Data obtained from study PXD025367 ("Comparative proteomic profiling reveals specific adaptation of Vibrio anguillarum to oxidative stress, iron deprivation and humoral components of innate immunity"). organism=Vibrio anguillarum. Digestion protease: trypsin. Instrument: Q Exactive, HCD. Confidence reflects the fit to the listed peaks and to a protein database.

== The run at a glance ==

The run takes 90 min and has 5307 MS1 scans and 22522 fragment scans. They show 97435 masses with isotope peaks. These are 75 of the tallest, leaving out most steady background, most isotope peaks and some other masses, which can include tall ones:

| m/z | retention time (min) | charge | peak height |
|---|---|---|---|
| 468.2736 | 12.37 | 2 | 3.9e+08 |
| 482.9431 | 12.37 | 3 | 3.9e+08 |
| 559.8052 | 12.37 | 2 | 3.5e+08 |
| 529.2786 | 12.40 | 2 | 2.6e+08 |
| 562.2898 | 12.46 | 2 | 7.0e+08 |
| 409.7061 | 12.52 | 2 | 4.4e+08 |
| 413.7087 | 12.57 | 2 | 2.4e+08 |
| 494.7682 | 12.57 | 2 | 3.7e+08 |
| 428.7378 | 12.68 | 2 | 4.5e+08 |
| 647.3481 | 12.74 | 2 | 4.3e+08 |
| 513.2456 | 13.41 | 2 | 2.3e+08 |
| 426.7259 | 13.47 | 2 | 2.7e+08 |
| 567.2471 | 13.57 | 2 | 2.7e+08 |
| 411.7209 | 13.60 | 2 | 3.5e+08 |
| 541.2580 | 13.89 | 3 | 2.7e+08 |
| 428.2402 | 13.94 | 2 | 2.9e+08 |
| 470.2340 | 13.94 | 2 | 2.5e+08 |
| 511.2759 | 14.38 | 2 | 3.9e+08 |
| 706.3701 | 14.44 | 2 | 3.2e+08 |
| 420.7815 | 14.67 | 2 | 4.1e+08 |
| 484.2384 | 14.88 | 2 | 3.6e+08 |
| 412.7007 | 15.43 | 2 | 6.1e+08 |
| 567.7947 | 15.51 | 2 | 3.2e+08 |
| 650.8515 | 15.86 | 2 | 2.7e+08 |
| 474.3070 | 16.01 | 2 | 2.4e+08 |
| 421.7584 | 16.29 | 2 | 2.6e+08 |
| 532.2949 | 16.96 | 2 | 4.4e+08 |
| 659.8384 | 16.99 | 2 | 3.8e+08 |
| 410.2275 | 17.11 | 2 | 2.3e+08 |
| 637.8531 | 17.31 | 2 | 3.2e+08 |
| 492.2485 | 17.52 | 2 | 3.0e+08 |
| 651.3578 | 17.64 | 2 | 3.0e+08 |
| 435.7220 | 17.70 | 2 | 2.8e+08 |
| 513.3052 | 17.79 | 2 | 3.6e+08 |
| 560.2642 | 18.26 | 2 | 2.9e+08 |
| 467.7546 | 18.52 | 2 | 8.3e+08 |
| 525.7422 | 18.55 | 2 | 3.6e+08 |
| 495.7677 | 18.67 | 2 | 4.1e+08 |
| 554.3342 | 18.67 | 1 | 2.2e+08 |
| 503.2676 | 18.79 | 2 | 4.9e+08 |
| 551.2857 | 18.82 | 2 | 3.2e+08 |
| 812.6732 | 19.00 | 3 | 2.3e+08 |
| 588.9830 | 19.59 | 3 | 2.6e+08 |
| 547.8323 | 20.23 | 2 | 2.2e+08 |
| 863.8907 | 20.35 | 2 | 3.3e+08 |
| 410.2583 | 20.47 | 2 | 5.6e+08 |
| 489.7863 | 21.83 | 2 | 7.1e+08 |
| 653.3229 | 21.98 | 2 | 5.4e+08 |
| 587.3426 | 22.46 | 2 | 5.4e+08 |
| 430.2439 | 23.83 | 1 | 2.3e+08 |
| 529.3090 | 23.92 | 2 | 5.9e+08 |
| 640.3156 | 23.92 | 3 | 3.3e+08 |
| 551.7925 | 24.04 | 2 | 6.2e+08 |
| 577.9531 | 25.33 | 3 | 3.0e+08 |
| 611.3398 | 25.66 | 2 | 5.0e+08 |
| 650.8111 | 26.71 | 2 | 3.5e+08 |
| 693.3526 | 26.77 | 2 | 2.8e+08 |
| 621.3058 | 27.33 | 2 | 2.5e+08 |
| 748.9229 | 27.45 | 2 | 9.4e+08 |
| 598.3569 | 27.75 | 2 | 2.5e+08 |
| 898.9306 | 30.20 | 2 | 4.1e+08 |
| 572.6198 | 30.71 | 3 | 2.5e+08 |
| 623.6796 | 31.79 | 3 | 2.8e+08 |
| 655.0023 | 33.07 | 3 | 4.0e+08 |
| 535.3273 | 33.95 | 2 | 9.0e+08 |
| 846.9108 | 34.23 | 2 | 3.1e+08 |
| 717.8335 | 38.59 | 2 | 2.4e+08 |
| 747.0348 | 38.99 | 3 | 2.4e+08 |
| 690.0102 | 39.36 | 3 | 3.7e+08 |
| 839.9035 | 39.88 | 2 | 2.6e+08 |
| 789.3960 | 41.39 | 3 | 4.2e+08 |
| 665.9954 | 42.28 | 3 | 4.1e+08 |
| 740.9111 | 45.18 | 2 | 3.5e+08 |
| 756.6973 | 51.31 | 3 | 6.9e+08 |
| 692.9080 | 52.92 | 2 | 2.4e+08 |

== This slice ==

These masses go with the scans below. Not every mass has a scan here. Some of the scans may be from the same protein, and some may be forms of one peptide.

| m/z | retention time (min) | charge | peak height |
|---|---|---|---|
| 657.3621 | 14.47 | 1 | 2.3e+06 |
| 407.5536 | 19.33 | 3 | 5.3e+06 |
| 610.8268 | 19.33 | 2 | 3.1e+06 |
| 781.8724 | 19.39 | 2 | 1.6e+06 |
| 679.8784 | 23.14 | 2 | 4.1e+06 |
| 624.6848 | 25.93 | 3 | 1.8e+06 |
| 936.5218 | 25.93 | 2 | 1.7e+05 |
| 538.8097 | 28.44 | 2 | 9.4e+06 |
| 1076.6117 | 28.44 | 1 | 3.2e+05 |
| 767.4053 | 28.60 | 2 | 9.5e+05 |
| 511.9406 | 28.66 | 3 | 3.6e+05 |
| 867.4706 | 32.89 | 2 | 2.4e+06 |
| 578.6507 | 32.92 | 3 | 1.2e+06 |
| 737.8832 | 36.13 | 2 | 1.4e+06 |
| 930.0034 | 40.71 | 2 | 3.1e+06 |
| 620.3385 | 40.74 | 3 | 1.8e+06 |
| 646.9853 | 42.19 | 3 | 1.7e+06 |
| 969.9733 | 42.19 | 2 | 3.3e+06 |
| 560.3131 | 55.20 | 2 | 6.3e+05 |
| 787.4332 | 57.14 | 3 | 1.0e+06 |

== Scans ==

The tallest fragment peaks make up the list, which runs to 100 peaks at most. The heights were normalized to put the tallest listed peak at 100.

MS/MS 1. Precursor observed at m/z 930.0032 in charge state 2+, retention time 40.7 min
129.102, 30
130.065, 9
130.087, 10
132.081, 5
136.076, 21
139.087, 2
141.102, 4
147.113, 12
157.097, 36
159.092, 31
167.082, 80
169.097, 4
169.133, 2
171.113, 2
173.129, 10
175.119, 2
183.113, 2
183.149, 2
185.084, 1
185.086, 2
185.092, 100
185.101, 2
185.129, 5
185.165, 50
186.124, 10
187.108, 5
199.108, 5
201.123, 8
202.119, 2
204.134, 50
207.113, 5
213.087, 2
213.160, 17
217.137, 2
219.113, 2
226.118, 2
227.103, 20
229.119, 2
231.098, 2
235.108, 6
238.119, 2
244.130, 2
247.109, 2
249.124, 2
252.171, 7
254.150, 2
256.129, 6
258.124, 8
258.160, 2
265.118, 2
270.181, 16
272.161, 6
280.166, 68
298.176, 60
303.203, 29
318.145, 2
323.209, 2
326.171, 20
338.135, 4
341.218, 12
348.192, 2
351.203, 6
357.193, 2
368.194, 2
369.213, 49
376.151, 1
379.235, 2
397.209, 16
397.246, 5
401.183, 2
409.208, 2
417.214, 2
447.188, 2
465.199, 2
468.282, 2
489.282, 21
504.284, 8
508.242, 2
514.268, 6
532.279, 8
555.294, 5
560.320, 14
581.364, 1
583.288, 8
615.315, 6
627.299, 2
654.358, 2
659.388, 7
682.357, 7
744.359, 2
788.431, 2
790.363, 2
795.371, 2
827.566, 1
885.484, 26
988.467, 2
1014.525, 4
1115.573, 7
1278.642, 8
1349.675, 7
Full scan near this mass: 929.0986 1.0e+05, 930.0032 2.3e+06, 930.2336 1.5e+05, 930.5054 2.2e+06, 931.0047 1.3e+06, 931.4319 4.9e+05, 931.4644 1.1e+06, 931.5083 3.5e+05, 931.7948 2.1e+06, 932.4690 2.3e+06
Assigned peaks: 280.17 is int(IPS-H2O), 298.18 is int(IPS), 185.17 is a2, 204.13 is y2, 369.21 is int(PSIA), 159.09 is W immonium, 129.10 is y1-H2O, 303.20 is y3, 885.48 is y8, 489.28 is y4, 136.08 is Y immonium, 326.17 is int(PEV), 213.16 is b2, 397.21 is int(PEVA), 560.32 is y5, 147.11 is y1, 130.09 is y1-NH3, 186.12 is y2-H2O, 583.29 is int(PEVAW), 532.28 is int(PSIAY), 1278.64 is y11, 1349.68 is y12, 1115.57 is y10, 682.36 is int(PEVAWV), 659.39 is y6, 272.16 is int(SIA), 397.25 is b4, 187.11 is y2-NH3, 1014.53 is y9, 379.24 is b4-H2O, 357.19 is int(VAW), 254.15 is int(SIA-H2O), 465.20 is int(AYTE), 348.19 is int(IAY), 788.43 is y7, 581.36 is b6
Sequence: VIPSIAYTEPEVAWVGK
Match confidence: 99%
Next best: none close

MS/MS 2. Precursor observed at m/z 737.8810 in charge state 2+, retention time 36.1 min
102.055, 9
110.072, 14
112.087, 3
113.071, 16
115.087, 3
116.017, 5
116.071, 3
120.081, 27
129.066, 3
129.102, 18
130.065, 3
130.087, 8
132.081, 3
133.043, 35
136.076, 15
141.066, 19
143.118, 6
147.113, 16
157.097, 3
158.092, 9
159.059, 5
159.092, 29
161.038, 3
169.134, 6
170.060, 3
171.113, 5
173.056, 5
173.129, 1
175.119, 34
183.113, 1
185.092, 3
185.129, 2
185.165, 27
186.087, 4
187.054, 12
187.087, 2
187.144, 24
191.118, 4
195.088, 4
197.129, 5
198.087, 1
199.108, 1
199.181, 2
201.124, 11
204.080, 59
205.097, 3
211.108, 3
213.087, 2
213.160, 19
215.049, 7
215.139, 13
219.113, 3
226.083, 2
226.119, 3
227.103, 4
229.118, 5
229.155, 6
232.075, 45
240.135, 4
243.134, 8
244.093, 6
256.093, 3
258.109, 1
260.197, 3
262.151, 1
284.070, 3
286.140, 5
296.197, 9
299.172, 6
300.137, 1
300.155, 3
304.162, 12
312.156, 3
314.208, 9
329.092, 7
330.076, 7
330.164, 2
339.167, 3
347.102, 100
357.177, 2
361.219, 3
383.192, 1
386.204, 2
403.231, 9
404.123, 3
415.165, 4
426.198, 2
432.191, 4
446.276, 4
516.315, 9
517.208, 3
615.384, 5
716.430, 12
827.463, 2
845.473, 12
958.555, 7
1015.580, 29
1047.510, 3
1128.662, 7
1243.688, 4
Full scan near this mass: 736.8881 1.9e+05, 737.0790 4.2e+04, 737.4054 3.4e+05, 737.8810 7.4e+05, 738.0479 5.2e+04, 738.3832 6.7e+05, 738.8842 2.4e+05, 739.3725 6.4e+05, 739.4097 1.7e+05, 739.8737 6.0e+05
Assigned peaks: 347.10 is b3, 204.08 is a2, 232.08 is b2, 133.04 is a1, 175.12 is y1, 1015.58 is y9, 185.17 is int(VL-CO), 213.16 is int(VL), 215.14 is int(LE-CO), 716.43 is y6, 845.47 is y7, 304.16 is y2, 201.12 is int(TV), 296.20 is int(TVL-H2O), 314.21 is int(TVL), 516.32 is y4, 403.23 is y3, 158.09 is y1-NH3, 102.06 is E immonium, 243.13 is int(LE), 958.56 is y8, 1128.66 is y10, 329.09 is b3-H2O, 143.12 is int(LG-CO), 171.11 is int(LG), 229.12 is int(DL), 286.14 is int(DLG), 615.38 is y5, 1243.69 is y11, 112.09 is R-NH3 immonium, 312.16 is int(ETV-H2O), 300.16 is int(ADL), 517.21 is b5, 386.20 is y3-NH3, 357.18 is int(ADLG), 827.46 is y7-H2O, 330.16 is int(ETV), 183.11 is int(TV-H2O), 173.13 is int(TV-CO)
Sequence: C[Carbamidomethyl]ADLGLETVLVER
Match confidence: 99%
Next best: none close

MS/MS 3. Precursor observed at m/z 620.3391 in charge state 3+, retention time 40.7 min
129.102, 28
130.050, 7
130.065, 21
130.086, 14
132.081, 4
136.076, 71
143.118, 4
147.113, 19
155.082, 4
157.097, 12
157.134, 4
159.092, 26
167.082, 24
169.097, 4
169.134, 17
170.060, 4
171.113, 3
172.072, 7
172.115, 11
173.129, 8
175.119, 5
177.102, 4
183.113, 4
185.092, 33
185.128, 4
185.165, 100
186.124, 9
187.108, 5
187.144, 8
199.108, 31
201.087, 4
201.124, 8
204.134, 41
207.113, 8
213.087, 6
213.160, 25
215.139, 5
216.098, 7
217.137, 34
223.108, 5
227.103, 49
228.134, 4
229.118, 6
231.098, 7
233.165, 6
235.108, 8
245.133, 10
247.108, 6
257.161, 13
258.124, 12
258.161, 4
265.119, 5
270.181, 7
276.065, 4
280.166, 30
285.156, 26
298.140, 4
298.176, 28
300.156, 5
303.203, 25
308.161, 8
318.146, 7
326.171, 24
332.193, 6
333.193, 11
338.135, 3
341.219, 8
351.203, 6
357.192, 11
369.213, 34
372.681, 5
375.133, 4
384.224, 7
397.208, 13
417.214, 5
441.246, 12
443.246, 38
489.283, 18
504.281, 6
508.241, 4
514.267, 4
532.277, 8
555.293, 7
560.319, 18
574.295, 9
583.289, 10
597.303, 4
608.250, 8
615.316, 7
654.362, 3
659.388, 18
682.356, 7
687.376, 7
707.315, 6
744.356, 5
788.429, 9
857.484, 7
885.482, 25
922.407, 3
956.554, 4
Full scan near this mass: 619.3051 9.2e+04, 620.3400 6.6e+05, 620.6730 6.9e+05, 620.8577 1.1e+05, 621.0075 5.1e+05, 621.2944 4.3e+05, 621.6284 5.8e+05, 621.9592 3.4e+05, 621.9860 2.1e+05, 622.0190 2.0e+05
The same neutral mass as scan 1, in a different charge state and at about the same time. The peaks in common include scan 1's y1, y2, y3, y4, y5, y6, y7 and y8.
Assigned peaks: 185.17 is a2, 136.08 is Y immonium, 204.13 is y2, 443.25 is y8^2, 369.21 is int(PSIA), 280.17 is int(IPS-H2O), 129.10 is y1-H2O, 298.18 is int(IPS), 159.09 is W immonium, 885.48 is y8, 213.16 is b2, 303.20 is y3, 326.17 is int(PEV), 147.11 is y1, 659.39 is y6, 489.28 is y4, 560.32 is y5, 130.09 is y1-NH3, 397.21 is int(PEVA), 357.19 is int(VAW), 583.29 is int(PEVAW), 788.43 is y7, 186.12 is y2-H2O, 308.16 is int(PEV-H2O), 532.28 is int(PSIAY), 682.36 is int(PEVAWV), 300.16 is int(EVA), 187.11 is y2-NH3
Sequence: VIPSIAYTEPEVAWVGK
Match confidence: 99%
Next best: none close

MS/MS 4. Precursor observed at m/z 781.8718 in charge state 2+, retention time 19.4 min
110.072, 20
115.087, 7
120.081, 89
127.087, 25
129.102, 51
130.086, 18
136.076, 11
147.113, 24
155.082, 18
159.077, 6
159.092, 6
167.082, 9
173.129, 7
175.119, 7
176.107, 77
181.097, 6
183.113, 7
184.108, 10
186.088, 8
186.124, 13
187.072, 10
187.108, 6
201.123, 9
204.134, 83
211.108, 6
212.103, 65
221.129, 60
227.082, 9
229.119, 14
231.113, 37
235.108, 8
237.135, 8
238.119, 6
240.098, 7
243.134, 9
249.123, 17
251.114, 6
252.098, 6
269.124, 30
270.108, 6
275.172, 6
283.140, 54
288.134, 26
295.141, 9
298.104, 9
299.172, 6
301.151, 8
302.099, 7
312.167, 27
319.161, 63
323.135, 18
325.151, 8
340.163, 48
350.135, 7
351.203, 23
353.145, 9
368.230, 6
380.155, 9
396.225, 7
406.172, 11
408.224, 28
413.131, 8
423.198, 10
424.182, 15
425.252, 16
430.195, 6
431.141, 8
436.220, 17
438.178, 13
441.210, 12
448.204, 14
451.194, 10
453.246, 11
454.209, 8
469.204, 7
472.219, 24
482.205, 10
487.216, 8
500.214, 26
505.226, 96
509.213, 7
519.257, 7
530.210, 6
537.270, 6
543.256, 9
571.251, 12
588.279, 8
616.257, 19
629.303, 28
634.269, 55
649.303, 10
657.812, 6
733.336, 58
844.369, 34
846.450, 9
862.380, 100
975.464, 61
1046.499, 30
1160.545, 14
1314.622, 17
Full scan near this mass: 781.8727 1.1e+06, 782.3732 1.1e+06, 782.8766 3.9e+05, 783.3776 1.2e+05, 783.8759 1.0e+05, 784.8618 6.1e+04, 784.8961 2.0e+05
Assigned peaks: 862.38 is y8, 505.23 is y5, 120.08 is F immonium, 204.13 is y2, 212.10 is int(PN), 319.16 is y3, 975.46 is y9, 221.13 is a2, 733.34 is y7, 634.27 is y6, 283.14 is int(PNA), 129.10 is y1-H2O, 340.16 is int(GPNA), 231.11 is b2-H2O, 844.37 is y8-H2O, 1046.50 is y10, 269.12 is int(GPN), 629.30 is y12^2, 500.21 is b5-NH3, 288.13 is b3-H2O, 127.09 is int(GP-CO), 147.11 is y1, 616.26 is y6-H2O, 130.09 is y1-NH3, 155.08 is int(GP), 249.12 is b2, 1314.62 is y13, 1160.55 is y11, 229.12 is int(EV), 448.20 is y4, 186.12 is y2-H2O, 571.25 is b6-NH3, 187.07 is int(EG), 184.11 is int(PN-CO), 649.30 is y13-NH3^2, 243.13 is int(IE), 201.12 is int(EV-CO), 431.14 is int(EGED), 186.09 is int(NA), 301.15 is y3-H2O, 487.22 is y5-H2O, 588.28 is b6, 396.23 is int(PNAI), 302.10 is int(GED), 159.08 is int(TG), 187.11 is y2-NH3, 657.81 is y13^2, 211.11 is int(EV-H2O), 430.20 is y4-H2O, 299.17 is int(NAI)
Sequence: FTGPNAIEVEGEDGK
Match confidence: 99%
Next best: none close

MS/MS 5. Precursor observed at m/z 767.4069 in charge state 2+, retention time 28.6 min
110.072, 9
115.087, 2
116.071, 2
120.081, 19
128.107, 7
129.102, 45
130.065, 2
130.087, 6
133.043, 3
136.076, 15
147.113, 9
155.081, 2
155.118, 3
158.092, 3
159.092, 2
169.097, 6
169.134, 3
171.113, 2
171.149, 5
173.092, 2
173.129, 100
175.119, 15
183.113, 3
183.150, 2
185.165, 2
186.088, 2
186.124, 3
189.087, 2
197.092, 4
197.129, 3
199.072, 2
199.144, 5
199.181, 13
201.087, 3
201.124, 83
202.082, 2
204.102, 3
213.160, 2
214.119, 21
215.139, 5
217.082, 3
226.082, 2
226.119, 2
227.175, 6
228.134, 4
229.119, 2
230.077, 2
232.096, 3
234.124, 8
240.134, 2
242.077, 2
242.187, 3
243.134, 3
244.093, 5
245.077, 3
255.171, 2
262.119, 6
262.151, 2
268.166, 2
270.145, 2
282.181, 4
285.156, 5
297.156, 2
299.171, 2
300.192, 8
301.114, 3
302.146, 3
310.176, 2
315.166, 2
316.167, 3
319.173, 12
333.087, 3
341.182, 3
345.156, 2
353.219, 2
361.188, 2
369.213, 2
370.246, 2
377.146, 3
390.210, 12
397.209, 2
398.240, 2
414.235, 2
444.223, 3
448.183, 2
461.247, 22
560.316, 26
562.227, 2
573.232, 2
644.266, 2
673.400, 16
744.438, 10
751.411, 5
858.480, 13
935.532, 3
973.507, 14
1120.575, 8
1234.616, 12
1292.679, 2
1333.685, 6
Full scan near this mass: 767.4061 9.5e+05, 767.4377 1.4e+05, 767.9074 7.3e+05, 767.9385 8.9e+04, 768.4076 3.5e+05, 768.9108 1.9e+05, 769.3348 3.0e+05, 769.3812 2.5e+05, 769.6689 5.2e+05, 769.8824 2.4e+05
Assigned peaks: 173.13 is a2, 201.12 is b2, 560.32 is y6, 461.25 is y5, 214.12 is int(VN), 120.08 is F immonium, 673.40 is y7, 175.12 is y1, 973.51 is y10, 858.48 is y9, 390.21 is y4, 1234.62 is y12, 319.17 is y3, 744.44 is y8, 1120.58 is y11, 300.19 is b3, 234.12 is int(NF-CO), 262.12 is int(NF), 1333.69 is y13, 171.15 is int(VV-CO), 199.14 is int(VV), 282.18 is b3-H2O, 183.11 is b2-H2O, 158.09 is y1-NH3, 444.22 is y5-NH3, 301.11 is int(DNA), 186.12 is int(VN-CO), 302.15 is y3-NH3, 377.15 is int(NFD), 299.17 is int(NAI), 230.08 is int(DN), 414.24 is b4, 171.11 is int(VA), 185.17 is int(IV-CO), 397.21 is b4-NH3, 202.08 is int(DN-CO), 262.15 is y2, 213.16 is int(IV), 398.24 is int(NAIV), 186.09 is int(NA), 361.19 is int(VNF), 448.18 is int(FDNA)
Sequence: TVVNFDNAIVAAGSR
Match confidence: 99%
Next best: none close

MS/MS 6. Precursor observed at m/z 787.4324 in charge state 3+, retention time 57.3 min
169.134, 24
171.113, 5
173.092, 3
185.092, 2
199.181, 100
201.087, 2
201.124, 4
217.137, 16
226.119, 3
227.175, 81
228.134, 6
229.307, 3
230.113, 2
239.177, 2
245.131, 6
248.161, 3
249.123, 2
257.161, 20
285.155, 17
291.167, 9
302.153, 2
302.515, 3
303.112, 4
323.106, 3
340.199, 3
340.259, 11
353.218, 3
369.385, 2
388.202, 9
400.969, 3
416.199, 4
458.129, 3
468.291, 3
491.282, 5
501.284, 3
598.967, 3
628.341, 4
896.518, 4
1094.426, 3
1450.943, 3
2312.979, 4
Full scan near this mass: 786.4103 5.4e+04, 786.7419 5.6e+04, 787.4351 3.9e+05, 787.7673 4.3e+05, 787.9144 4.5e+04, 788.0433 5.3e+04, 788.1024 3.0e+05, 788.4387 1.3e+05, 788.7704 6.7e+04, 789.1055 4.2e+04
Assigned peaks: 199.18 is a2, 227.18 is b2, 285.16 is int(GGGI), 217.14 is int(IM-CO), 340.26 is b3, 291.17 is y3, 245.13 is int(IM), 228.13 is int(GGI), 171.11 is int(GI), 491.28 is y5, 303.11 is int(MGGG), 628.34 is y6, 201.12 is int(TV), 173.09 is int(AT), 302.15 is int(IMG)
Sequence: LLIMGGGIIGLEMATVYHSLGSK
Match confidence: 60%
Next best: none close

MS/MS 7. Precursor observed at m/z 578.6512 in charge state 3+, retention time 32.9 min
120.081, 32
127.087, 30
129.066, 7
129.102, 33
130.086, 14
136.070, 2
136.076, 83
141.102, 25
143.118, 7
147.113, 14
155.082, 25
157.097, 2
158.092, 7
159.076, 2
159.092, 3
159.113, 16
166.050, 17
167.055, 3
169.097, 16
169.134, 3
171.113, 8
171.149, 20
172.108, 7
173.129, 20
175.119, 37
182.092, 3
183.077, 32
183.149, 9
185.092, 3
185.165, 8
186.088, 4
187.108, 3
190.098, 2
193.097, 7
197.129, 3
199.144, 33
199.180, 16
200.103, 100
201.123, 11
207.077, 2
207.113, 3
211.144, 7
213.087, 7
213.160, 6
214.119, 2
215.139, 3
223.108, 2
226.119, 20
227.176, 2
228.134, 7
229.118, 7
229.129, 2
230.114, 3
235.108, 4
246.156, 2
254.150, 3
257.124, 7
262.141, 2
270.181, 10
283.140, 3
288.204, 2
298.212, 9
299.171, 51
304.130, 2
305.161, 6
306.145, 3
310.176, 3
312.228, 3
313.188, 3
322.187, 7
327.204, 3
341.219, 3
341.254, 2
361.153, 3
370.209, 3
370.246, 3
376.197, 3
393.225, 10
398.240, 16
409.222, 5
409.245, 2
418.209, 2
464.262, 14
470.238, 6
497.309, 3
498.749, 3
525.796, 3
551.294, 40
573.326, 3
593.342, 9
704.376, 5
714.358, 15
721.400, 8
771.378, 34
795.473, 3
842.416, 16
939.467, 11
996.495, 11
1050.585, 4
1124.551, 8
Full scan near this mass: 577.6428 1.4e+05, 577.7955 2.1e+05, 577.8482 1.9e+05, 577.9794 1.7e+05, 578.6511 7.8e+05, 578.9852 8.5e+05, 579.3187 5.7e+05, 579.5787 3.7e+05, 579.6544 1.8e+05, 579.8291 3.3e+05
Assigned peaks: 200.10 is b2, 136.08 is Y immonium, 299.17 is b3, 551.29 is y5, 175.12 is y1, 771.38 is y7, 199.14 is int(VV), 183.08 is b2-NH3, 120.08 is F immonium, 127.09 is int(GP-CO), 141.10 is int(PA-CO), 155.08 is int(GP), 226.12 is int(AGP), 171.15 is int(VV-CO), 398.24 is b4, 169.10 is int(PA), 842.42 is y8, 714.36 is y6, 464.26 is y4, 939.47 is y9, 996.50 is y10, 393.23 is y3, 270.18 is int(VLG), 298.21 is int(VVV), 185.17 is int(VL-CO), 171.11 is int(LG), 1124.55 is y12, 172.11 is a2, 143.12 is int(LG-CO), 158.09 is y1-NH3, 322.19 is y2, 129.07 is int(GA), 228.13 is int(QV), 213.16 is int(VL), 305.16 is y2-NH3, 470.24 is y9^2, 186.09 is int(GAG), 376.20 is y3-NH3, 230.11 is int(SAA), 497.31 is b5, 341.22 is int(VLGA), 795.47 is b9, 370.25 is a4, 283.14 is int(GAGP), 327.20 is int(QVV), 312.23 is int(VVL), 498.75 is y10^2, 182.09 is b2-H2O, 159.08 is int(SA)
Sequence: AQVVVLGAGPAGYSAAFR
Match confidence: 99%
Next best: none close

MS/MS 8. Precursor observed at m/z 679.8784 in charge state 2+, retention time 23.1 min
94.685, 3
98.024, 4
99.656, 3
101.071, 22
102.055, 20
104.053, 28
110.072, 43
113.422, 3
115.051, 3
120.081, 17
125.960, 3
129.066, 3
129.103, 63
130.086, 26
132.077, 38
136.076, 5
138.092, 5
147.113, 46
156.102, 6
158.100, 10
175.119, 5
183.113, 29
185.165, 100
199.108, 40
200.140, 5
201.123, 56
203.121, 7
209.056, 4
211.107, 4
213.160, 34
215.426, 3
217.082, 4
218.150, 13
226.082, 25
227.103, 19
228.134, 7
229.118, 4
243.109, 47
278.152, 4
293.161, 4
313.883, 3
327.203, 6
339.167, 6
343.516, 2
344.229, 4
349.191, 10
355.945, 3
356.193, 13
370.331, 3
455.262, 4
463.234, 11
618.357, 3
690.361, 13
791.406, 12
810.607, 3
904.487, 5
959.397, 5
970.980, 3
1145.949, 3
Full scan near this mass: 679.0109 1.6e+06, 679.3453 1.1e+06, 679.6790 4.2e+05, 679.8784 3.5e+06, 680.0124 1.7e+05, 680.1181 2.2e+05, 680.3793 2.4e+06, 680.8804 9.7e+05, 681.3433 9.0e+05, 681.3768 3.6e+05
Assigned peaks: 185.17 is a2, 129.10 is y1-H2O, 201.12 is y2-NH3, 243.11 is int(NQ), 147.11 is y1, 213.16 is b2, 104.05 is M immonium, 130.09 is y1-NH3, 101.07 is Q immonium, 690.36 is y8, 356.19 is int(INQ), 218.15 is y2, 791.41 is y9, 463.23 is y5, 349.19 is y3, 228.13 is int(IN), 327.20 is b3, 904.49 is y10, 200.14 is y2-H2O, 455.26 is b4, 115.05 is int(GG)
Sequence: VINQLTGGLGGMAK
Match confidence: 99%
Next best: none close

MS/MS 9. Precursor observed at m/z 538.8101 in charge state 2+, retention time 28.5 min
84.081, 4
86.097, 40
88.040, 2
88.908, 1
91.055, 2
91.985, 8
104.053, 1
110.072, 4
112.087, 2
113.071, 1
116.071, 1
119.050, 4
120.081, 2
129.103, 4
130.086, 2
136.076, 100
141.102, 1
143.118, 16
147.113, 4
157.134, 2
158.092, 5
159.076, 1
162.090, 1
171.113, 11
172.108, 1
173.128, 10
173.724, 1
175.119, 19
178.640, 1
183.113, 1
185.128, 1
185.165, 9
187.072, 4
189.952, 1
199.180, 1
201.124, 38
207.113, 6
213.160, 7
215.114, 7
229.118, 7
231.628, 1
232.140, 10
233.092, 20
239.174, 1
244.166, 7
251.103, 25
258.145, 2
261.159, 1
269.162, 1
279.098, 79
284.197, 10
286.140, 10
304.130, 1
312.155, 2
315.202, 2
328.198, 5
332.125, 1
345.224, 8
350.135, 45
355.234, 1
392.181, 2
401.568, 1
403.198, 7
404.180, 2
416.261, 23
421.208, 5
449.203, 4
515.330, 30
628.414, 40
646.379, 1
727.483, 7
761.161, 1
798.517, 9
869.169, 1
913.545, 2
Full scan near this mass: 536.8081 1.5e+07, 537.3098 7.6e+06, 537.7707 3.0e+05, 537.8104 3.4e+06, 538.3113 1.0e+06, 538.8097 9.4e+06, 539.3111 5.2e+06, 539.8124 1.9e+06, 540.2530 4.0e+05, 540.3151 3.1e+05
Assigned peaks: 136.08 is Y immonium, 279.10 is b2, 350.14 is b3, 628.41 is y6, 86.10 is L/I immonium, 515.33 is y5, 251.10 is a2, 416.26 is y4, 175.12 is y1, 143.12 is int(AV-CO), 171.11 is int(AV), 286.14 is int(DAV), 232.14 is y2, 284.20 is int(AVL), 798.52 is y8, 185.17 is int(VL-CO), 345.22 is y3, 215.11 is y2-NH3, 727.48 is y7, 213.16 is int(VL), 421.21 is a4, 328.20 is y3-NH3, 158.09 is y1-NH3, 187.07 is int(DA), 449.20 is b4, 157.13 is int(AI-CO), 913.55 is y9, 112.09 is R-NH3 immonium, 88.04 is D immonium, 332.13 is b3-H2O, 159.08 is int(DA-CO), 185.13 is int(AI)
Sequence: YDAVLVAIGR
Match confidence: 99%
Next best: none close

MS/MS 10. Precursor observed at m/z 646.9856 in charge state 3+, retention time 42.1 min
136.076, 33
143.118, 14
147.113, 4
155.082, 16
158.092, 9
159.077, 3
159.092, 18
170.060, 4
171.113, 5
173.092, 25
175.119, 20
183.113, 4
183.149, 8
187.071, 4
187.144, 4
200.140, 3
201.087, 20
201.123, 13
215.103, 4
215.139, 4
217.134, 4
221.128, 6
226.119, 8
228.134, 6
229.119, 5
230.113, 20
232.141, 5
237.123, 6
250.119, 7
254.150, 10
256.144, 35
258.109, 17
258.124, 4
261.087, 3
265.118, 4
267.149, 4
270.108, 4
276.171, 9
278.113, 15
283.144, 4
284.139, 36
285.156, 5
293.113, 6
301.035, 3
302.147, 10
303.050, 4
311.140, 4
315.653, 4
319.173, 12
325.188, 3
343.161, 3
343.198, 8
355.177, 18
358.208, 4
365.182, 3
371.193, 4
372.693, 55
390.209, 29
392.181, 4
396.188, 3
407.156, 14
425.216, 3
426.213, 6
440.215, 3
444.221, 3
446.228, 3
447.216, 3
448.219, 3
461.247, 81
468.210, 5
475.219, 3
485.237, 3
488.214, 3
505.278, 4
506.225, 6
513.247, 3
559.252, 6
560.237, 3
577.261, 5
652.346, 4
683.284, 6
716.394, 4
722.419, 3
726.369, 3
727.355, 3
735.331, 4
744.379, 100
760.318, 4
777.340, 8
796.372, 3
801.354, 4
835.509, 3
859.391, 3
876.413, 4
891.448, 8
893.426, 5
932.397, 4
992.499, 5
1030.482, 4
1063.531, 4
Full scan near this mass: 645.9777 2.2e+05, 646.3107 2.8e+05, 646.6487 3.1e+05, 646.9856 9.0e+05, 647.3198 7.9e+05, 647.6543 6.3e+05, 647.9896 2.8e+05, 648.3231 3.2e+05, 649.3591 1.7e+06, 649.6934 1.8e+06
Assigned peaks: 744.38 is y7, 461.25 is y5, 372.69 is y7^2, 284.14 is int(PW), 256.14 is int(PW-CO), 136.08 is Y immonium, 390.21 is y4, 173.09 is a2, 201.09 is b2, 230.11 is a3, 175.12 is y1, 159.09 is W immonium, 355.18 is int(PWA), 258.11 is b3, 278.11 is int(NY), 407.16 is int(NYE), 143.12 is int(GI-CO), 201.12 is int(EV-CO), 319.17 is y3, 302.15 is y3-NH3, 158.09 is y1-NH3, 343.20 is a4, 891.45 is y8, 777.34 is b7, 250.12 is int(NY-CO), 293.11 is int(YE), 228.13 is int(IN), 506.23 is int(NYEV), 426.21 is int(PWAA), 171.11 is int(GI), 468.21 is b5-NH3, 285.16 is int(GIN), 232.14 is y2, 229.12 is int(EV), 992.50 is y9, 265.12 is int(YE-CO), 1030.48 is b10-H2O, 187.07 is int(EG), 258.12 is int(WA), 876.41 is b8, 760.32 is b7-NH3, 1063.53 is y10, 371.19 is b4, 315.65 is y6-NH3^2, 392.18 is int(YEV), 446.23 is y8^2, 444.22 is y5-NH3, 727.36 is y7-NH3, 485.24 is b5, 726.37 is y7-H2O, 448.22 is int(GINY), 200.14 is int(IN-CO), 513.25 is int(PWAAS), 859.39 is b8-NH3, 159.08 is int(AS)
Sequence: AEGINYEVATFPWAASGR
Match confidence: 99%
Next best: none close

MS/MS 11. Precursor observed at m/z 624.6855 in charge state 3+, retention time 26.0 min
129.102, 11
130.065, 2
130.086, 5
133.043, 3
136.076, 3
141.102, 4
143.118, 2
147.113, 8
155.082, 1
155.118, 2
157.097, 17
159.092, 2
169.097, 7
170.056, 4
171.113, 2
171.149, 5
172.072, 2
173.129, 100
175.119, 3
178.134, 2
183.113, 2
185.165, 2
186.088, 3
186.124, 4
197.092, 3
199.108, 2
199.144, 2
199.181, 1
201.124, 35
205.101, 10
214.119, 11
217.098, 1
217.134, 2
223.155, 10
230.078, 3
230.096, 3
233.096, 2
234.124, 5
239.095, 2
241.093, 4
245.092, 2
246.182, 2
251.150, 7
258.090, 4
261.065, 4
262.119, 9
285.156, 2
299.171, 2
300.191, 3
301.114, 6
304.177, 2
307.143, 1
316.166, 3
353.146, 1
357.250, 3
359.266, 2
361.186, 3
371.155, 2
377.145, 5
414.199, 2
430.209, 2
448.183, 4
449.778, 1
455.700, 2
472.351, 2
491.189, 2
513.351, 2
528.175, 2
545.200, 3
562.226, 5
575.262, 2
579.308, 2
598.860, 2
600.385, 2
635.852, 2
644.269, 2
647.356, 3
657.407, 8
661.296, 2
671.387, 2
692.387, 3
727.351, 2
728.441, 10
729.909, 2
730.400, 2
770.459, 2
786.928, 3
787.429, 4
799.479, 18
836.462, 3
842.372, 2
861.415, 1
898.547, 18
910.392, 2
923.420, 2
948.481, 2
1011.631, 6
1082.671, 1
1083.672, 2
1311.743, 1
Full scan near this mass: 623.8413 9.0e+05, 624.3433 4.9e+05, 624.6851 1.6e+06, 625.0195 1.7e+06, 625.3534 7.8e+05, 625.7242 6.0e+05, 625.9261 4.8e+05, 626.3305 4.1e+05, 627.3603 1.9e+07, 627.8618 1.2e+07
Relative to scan 5, the neutral mass is about 338.24 Da heavier. The peaks in common include scan 5's b2 and b3. Shifted by that mass: scan 5's y1 to 513.35 (y4 here), y2 to 600.39 (y5 here), y3 to 657.41 (y6 here), y4 to 728.44 (y7 here), y5 to 799.48 (y8 here).
Assigned peaks: 173.13 is a2, 201.12 is b2, 799.48 is y8, 898.55 is y9, 214.12 is int(VN), 129.10 is y1-H2O, 728.44 is y7, 262.12 is int(NF), 657.41 is y6, 147.11 is y1, 301.11 is int(DNA), 1011.63 is y10, 171.15 is int(VV-CO), 377.15 is int(NFD), 234.12 is int(NF-CO), 130.09 is y1-NH3, 448.18 is int(FDNA), 186.12 is int(VN-CO), 787.43 is y15^2 13C, 230.08 is int(DN), 786.93 is y15^2, 300.19 is b3, 361.19 is int(VNF), 186.09 is int(NA), 836.46 is y16^2, 357.25 is y3, 171.11 is int(VA), 598.86 is y12^2, 299.17 is int(NAI), 729.91 is y14^2, 414.20 is int(DNAI), 183.11 is b2-H2O, 1083.67 is y11 13C, 143.12 is int(VA-CO), 600.39 is y5, 199.14 is int(VV), 513.35 is y4, 491.19 is int(NFDN), 861.42 is b8, 1082.67 is y11, 1311.74 is y13, 449.78 is y9^2
Sequence: TVVNFDNAIVAAGSRPIK
Match confidence: 99%
Next best: none close

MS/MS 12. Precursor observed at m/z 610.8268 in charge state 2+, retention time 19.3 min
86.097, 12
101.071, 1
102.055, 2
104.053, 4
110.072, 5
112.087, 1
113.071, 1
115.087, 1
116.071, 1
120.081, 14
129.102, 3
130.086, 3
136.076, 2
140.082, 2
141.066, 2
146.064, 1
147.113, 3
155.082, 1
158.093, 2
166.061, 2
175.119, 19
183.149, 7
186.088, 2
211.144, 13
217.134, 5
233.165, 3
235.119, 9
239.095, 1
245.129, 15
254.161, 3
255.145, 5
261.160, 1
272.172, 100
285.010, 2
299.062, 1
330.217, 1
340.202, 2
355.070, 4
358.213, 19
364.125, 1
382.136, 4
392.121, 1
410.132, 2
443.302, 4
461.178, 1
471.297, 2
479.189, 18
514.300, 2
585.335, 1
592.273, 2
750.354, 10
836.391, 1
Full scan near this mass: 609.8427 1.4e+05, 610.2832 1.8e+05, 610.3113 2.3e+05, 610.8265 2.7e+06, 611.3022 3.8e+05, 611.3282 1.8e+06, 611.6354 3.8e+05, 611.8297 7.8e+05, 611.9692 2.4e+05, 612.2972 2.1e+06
Assigned peaks: 272.17 is y2, 358.21 is b3, 175.12 is y1, 479.19 is int(PHED), 245.13 is int(PF), 120.08 is F immonium, 211.14 is b2, 86.10 is L/I immonium, 750.35 is y6, 235.12 is int(PH), 183.15 is a2, 217.13 is int(PF-CO), 110.07 is H immonium, 255.15 is y2-NH3, 382.14 is int(HED), 443.30 is a4, 254.16 is y2-H2O, 233.17 is int(FI-CO), 158.09 is y1-NH3, 471.30 is b4, 340.20 is b3-H2O, 102.06 is E immonium, 261.16 is int(FI), 112.09 is R-NH3 immonium, 330.22 is a3, 364.13 is int(HED-H2O)
Sequence: LPFIPHEDPR
Match confidence: 99%
Next best: none close

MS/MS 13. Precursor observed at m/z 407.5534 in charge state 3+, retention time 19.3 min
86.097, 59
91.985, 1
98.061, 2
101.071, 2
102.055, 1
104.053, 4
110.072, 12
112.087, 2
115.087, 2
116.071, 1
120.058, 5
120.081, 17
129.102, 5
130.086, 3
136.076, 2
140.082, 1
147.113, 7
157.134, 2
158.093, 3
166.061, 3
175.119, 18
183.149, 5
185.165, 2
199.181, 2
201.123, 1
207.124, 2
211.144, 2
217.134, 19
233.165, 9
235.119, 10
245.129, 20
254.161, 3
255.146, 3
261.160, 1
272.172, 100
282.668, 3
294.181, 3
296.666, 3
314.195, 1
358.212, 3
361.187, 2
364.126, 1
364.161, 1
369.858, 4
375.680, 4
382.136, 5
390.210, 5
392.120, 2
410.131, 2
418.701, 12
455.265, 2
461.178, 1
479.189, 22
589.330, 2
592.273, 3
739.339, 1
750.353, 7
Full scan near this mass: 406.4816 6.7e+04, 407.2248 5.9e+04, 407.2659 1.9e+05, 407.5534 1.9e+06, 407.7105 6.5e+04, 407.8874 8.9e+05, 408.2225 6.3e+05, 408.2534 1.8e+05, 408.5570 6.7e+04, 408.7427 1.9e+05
Same neutral mass as scan 12, at another charge and at about the same time. Recurring here: scan 12's b2, b3, y1, y2 and y6.
Assigned peaks: 272.17 is y2, 86.10 is L/I immonium, 479.19 is int(PHED), 245.13 is int(PF), 217.13 is int(PF-CO), 175.12 is y1, 120.08 is F immonium, 110.07 is H immonium, 235.12 is int(PH), 233.17 is int(FI-CO), 750.35 is y6, 382.14 is int(HED), 183.15 is a2, 375.68 is y6^2, 369.86 is y9^3, 254.16 is y2-H2O, 255.15 is y2-NH3, 158.09 is y1-NH3, 358.21 is b3, 211.14 is b2, 207.12 is int(PH-CO), 112.09 is R-NH3 immonium, 455.27 is int(PFIP), 261.16 is int(FI), 364.13 is int(HED-H2O), 364.16 is int(PHE), 102.06 is E immonium
Sequence: LPFIPHEDPR
Match confidence: 99%
Next best: none close

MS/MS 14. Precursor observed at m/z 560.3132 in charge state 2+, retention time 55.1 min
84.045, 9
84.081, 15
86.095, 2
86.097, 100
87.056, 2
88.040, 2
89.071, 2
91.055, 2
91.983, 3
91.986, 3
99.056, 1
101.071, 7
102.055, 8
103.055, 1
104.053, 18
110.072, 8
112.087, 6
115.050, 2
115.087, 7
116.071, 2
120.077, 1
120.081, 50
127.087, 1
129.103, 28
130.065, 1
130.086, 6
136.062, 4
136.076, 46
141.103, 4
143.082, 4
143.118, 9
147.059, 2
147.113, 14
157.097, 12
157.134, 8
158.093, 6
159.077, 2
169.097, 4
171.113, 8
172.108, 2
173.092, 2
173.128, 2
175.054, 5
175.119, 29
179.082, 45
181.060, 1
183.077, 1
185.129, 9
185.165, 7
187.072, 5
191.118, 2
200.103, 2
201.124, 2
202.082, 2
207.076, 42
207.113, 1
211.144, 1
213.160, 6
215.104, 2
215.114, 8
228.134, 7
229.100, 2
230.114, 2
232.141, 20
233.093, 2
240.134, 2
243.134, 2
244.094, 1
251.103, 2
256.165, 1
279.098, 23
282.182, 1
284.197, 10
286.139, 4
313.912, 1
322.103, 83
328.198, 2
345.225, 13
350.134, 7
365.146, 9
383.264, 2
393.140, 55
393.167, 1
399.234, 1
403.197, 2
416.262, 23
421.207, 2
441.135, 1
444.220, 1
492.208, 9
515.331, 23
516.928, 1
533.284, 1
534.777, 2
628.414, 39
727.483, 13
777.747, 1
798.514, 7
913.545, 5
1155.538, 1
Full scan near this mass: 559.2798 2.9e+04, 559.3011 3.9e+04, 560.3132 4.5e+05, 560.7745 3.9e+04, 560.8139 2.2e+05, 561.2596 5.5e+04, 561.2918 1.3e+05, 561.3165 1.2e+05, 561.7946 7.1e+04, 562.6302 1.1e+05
Relative to scan 9, this peptide measures about 43.01 Da heavier. The peaks in common include scan 9's y2, y3, y4, y5, y6, y7, y8 and y9. Moved by the same mass: scan 9's b2 to 322.10, b3 to 393.14, b4 to 492.21.
Assigned peaks: 86.10 is L/I immonium, 322.10 is b2, 393.14 is b3, 136.08 is Y immonium, 179.08 is a1, 207.08 is b1, 628.41 is y6, 175.12 is y1, 416.26 is y4, 515.33 is y5, 232.14 is y2, 727.48 is y7, 345.23 is y3, 284.20 is int(AVL), 365.15 is a3, 492.21 is b4, 143.12 is int(AV-CO), 185.13 is int(AI), 157.13 is int(AI-CO), 215.11 is y2-NH3, 171.11 is int(AV), 185.17 is int(VL-CO), 798.51 is y8, 158.09 is y1-NH3, 213.16 is int(VL), 112.09 is R-NH3 immonium, 187.07 is int(DA), 913.55 is y9, 286.14 is int(DAV), 88.04 is D immonium, 328.20 is y3-NH3, 159.08 is int(DA-CO), 383.26 is int(AVLV), 399.23 is y4-NH3
Sequence: [Carbamyl]-YDAVLVAIGR
Match confidence: 90%
Next best: none close

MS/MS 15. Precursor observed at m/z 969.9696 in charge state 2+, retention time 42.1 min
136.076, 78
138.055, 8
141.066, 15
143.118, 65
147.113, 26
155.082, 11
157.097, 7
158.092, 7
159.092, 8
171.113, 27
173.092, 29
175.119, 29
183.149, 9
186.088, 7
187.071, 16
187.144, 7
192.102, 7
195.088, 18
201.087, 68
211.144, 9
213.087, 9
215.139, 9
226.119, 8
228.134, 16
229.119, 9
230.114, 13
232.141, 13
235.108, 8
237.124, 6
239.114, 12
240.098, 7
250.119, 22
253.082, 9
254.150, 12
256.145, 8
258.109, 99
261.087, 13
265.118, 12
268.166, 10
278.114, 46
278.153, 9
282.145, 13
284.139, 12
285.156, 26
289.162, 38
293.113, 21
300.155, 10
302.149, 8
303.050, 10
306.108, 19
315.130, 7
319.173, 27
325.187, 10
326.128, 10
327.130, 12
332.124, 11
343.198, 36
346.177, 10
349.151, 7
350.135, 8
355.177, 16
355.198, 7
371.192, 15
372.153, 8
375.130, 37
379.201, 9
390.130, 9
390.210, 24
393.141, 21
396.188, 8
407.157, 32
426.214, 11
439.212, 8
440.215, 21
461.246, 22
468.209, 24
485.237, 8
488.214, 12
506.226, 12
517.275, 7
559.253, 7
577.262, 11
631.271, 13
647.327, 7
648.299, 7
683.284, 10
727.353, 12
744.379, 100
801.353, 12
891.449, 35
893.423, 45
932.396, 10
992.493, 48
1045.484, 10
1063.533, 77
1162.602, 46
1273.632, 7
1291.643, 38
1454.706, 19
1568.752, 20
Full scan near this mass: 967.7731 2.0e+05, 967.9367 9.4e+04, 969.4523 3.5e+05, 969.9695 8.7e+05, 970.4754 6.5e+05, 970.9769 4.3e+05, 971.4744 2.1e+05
The same neutral mass as scan 10, at another charge and at about the same time. The peaks in common include scan 10's y2, y3, y4, y5, y7, y8, y9 and y10.
Assigned peaks: 744.38 is y7, 258.11 is b3, 136.08 is Y immonium, 1063.53 is y10, 201.09 is b2, 143.12 is int(GI-CO), 992.49 is y9, 1162.60 is y11, 278.11 is int(NY), 1291.64 is y12, 343.20 is a4, 891.45 is y8, 407.16 is int(NYE), 175.12 is y1, 173.09 is a2, 171.11 is int(GI), 319.17 is y3, 285.16 is int(GIN), 390.21 is y4, 468.21 is b5-NH3, 250.12 is int(NY-CO), 461.25 is y5, 293.11 is int(YE), 1568.75 is y14, 1454.71 is y13, 355.18 is int(PWA), 187.07 is int(EG), 228.13 is int(IN), 371.19 is b4, 631.27 is b6-NH3, 282.15 is int(EGI-H2O), 232.14 is y2, 230.11 is a3, 284.14 is int(PW), 727.35 is y7-NH3, 506.23 is int(NYEV), 265.12 is int(YE-CO), 426.21 is int(PWAA), 300.16 is int(EGI), 346.18 is int(TFP), 229.12 is int(EV), 159.09 is W immonium, 302.15 is y3-NH3, 485.24 is b5, 256.15 is int(PW-CO), 240.10 is b3-H2O, 648.30 is b6, 158.09 is y1-NH3, 647.33 is y6, 1273.63 is y12-H2O
Sequence: AEGINYEVATFPWAASGR
Match confidence: 99%
Next best: none close

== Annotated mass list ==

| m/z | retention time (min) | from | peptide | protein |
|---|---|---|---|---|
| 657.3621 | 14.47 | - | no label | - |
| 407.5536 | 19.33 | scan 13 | LPFIPHEDPR | lpdA |
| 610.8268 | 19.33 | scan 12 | LPFIPHEDPR | lpdA |
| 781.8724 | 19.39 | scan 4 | FTGPNAIEVEGEDGK | lpdA |
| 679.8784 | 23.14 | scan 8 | VINQLTGGLGGMAK | lpdA |
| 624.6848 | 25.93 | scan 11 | TVVNFDNAIVAAGSRPIK | lpdA |
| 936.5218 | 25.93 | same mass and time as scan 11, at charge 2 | TVVNFDNAIVAAGSRPIK | lpdA |
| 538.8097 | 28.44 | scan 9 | YDAVLVAIGR | lpdA |
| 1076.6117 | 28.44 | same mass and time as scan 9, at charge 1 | YDAVLVAIGR | lpdA |
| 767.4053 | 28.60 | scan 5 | TVVNFDNAIVAAGSR | lpdA |
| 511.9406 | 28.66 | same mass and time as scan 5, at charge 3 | TVVNFDNAIVAAGSR | lpdA |
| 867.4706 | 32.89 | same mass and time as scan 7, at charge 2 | AQVVVLGAGPAGYSAAFR | lpdA |
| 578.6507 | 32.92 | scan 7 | AQVVVLGAGPAGYSAAFR | lpdA |
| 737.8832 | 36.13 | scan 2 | C[Carbamidomethyl]ADLGLETVLVER | lpdA |
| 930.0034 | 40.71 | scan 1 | VIPSIAYTEPEVAWVGK | lpdA |
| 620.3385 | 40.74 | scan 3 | VIPSIAYTEPEVAWVGK | lpdA |
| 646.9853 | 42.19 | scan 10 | AEGINYEVATFPWAASGR | lpdA |
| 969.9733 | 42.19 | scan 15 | AEGINYEVATFPWAASGR | lpdA |
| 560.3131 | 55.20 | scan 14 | [Carbamyl]-YDAVLVAIGR | lpdA |
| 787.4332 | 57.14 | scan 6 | LLIMGGGIIGLEMATVYHSLGSK (uncertain) | lpdA, if the peptide is right |

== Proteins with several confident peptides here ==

- Scans 1, 2, 3, 4, 5, 7, 8, 9, 10, 11, 12, 13, 14 and 15: 10 peptides of Dihydrolipoyl dehydrogenase (lpdA, A0A191W1L6). These scans cover residues 7-37, 93-106, 119-161, 264-273, 346-362 and 369-386 of its 475 residues. Scan 6 may belong here too.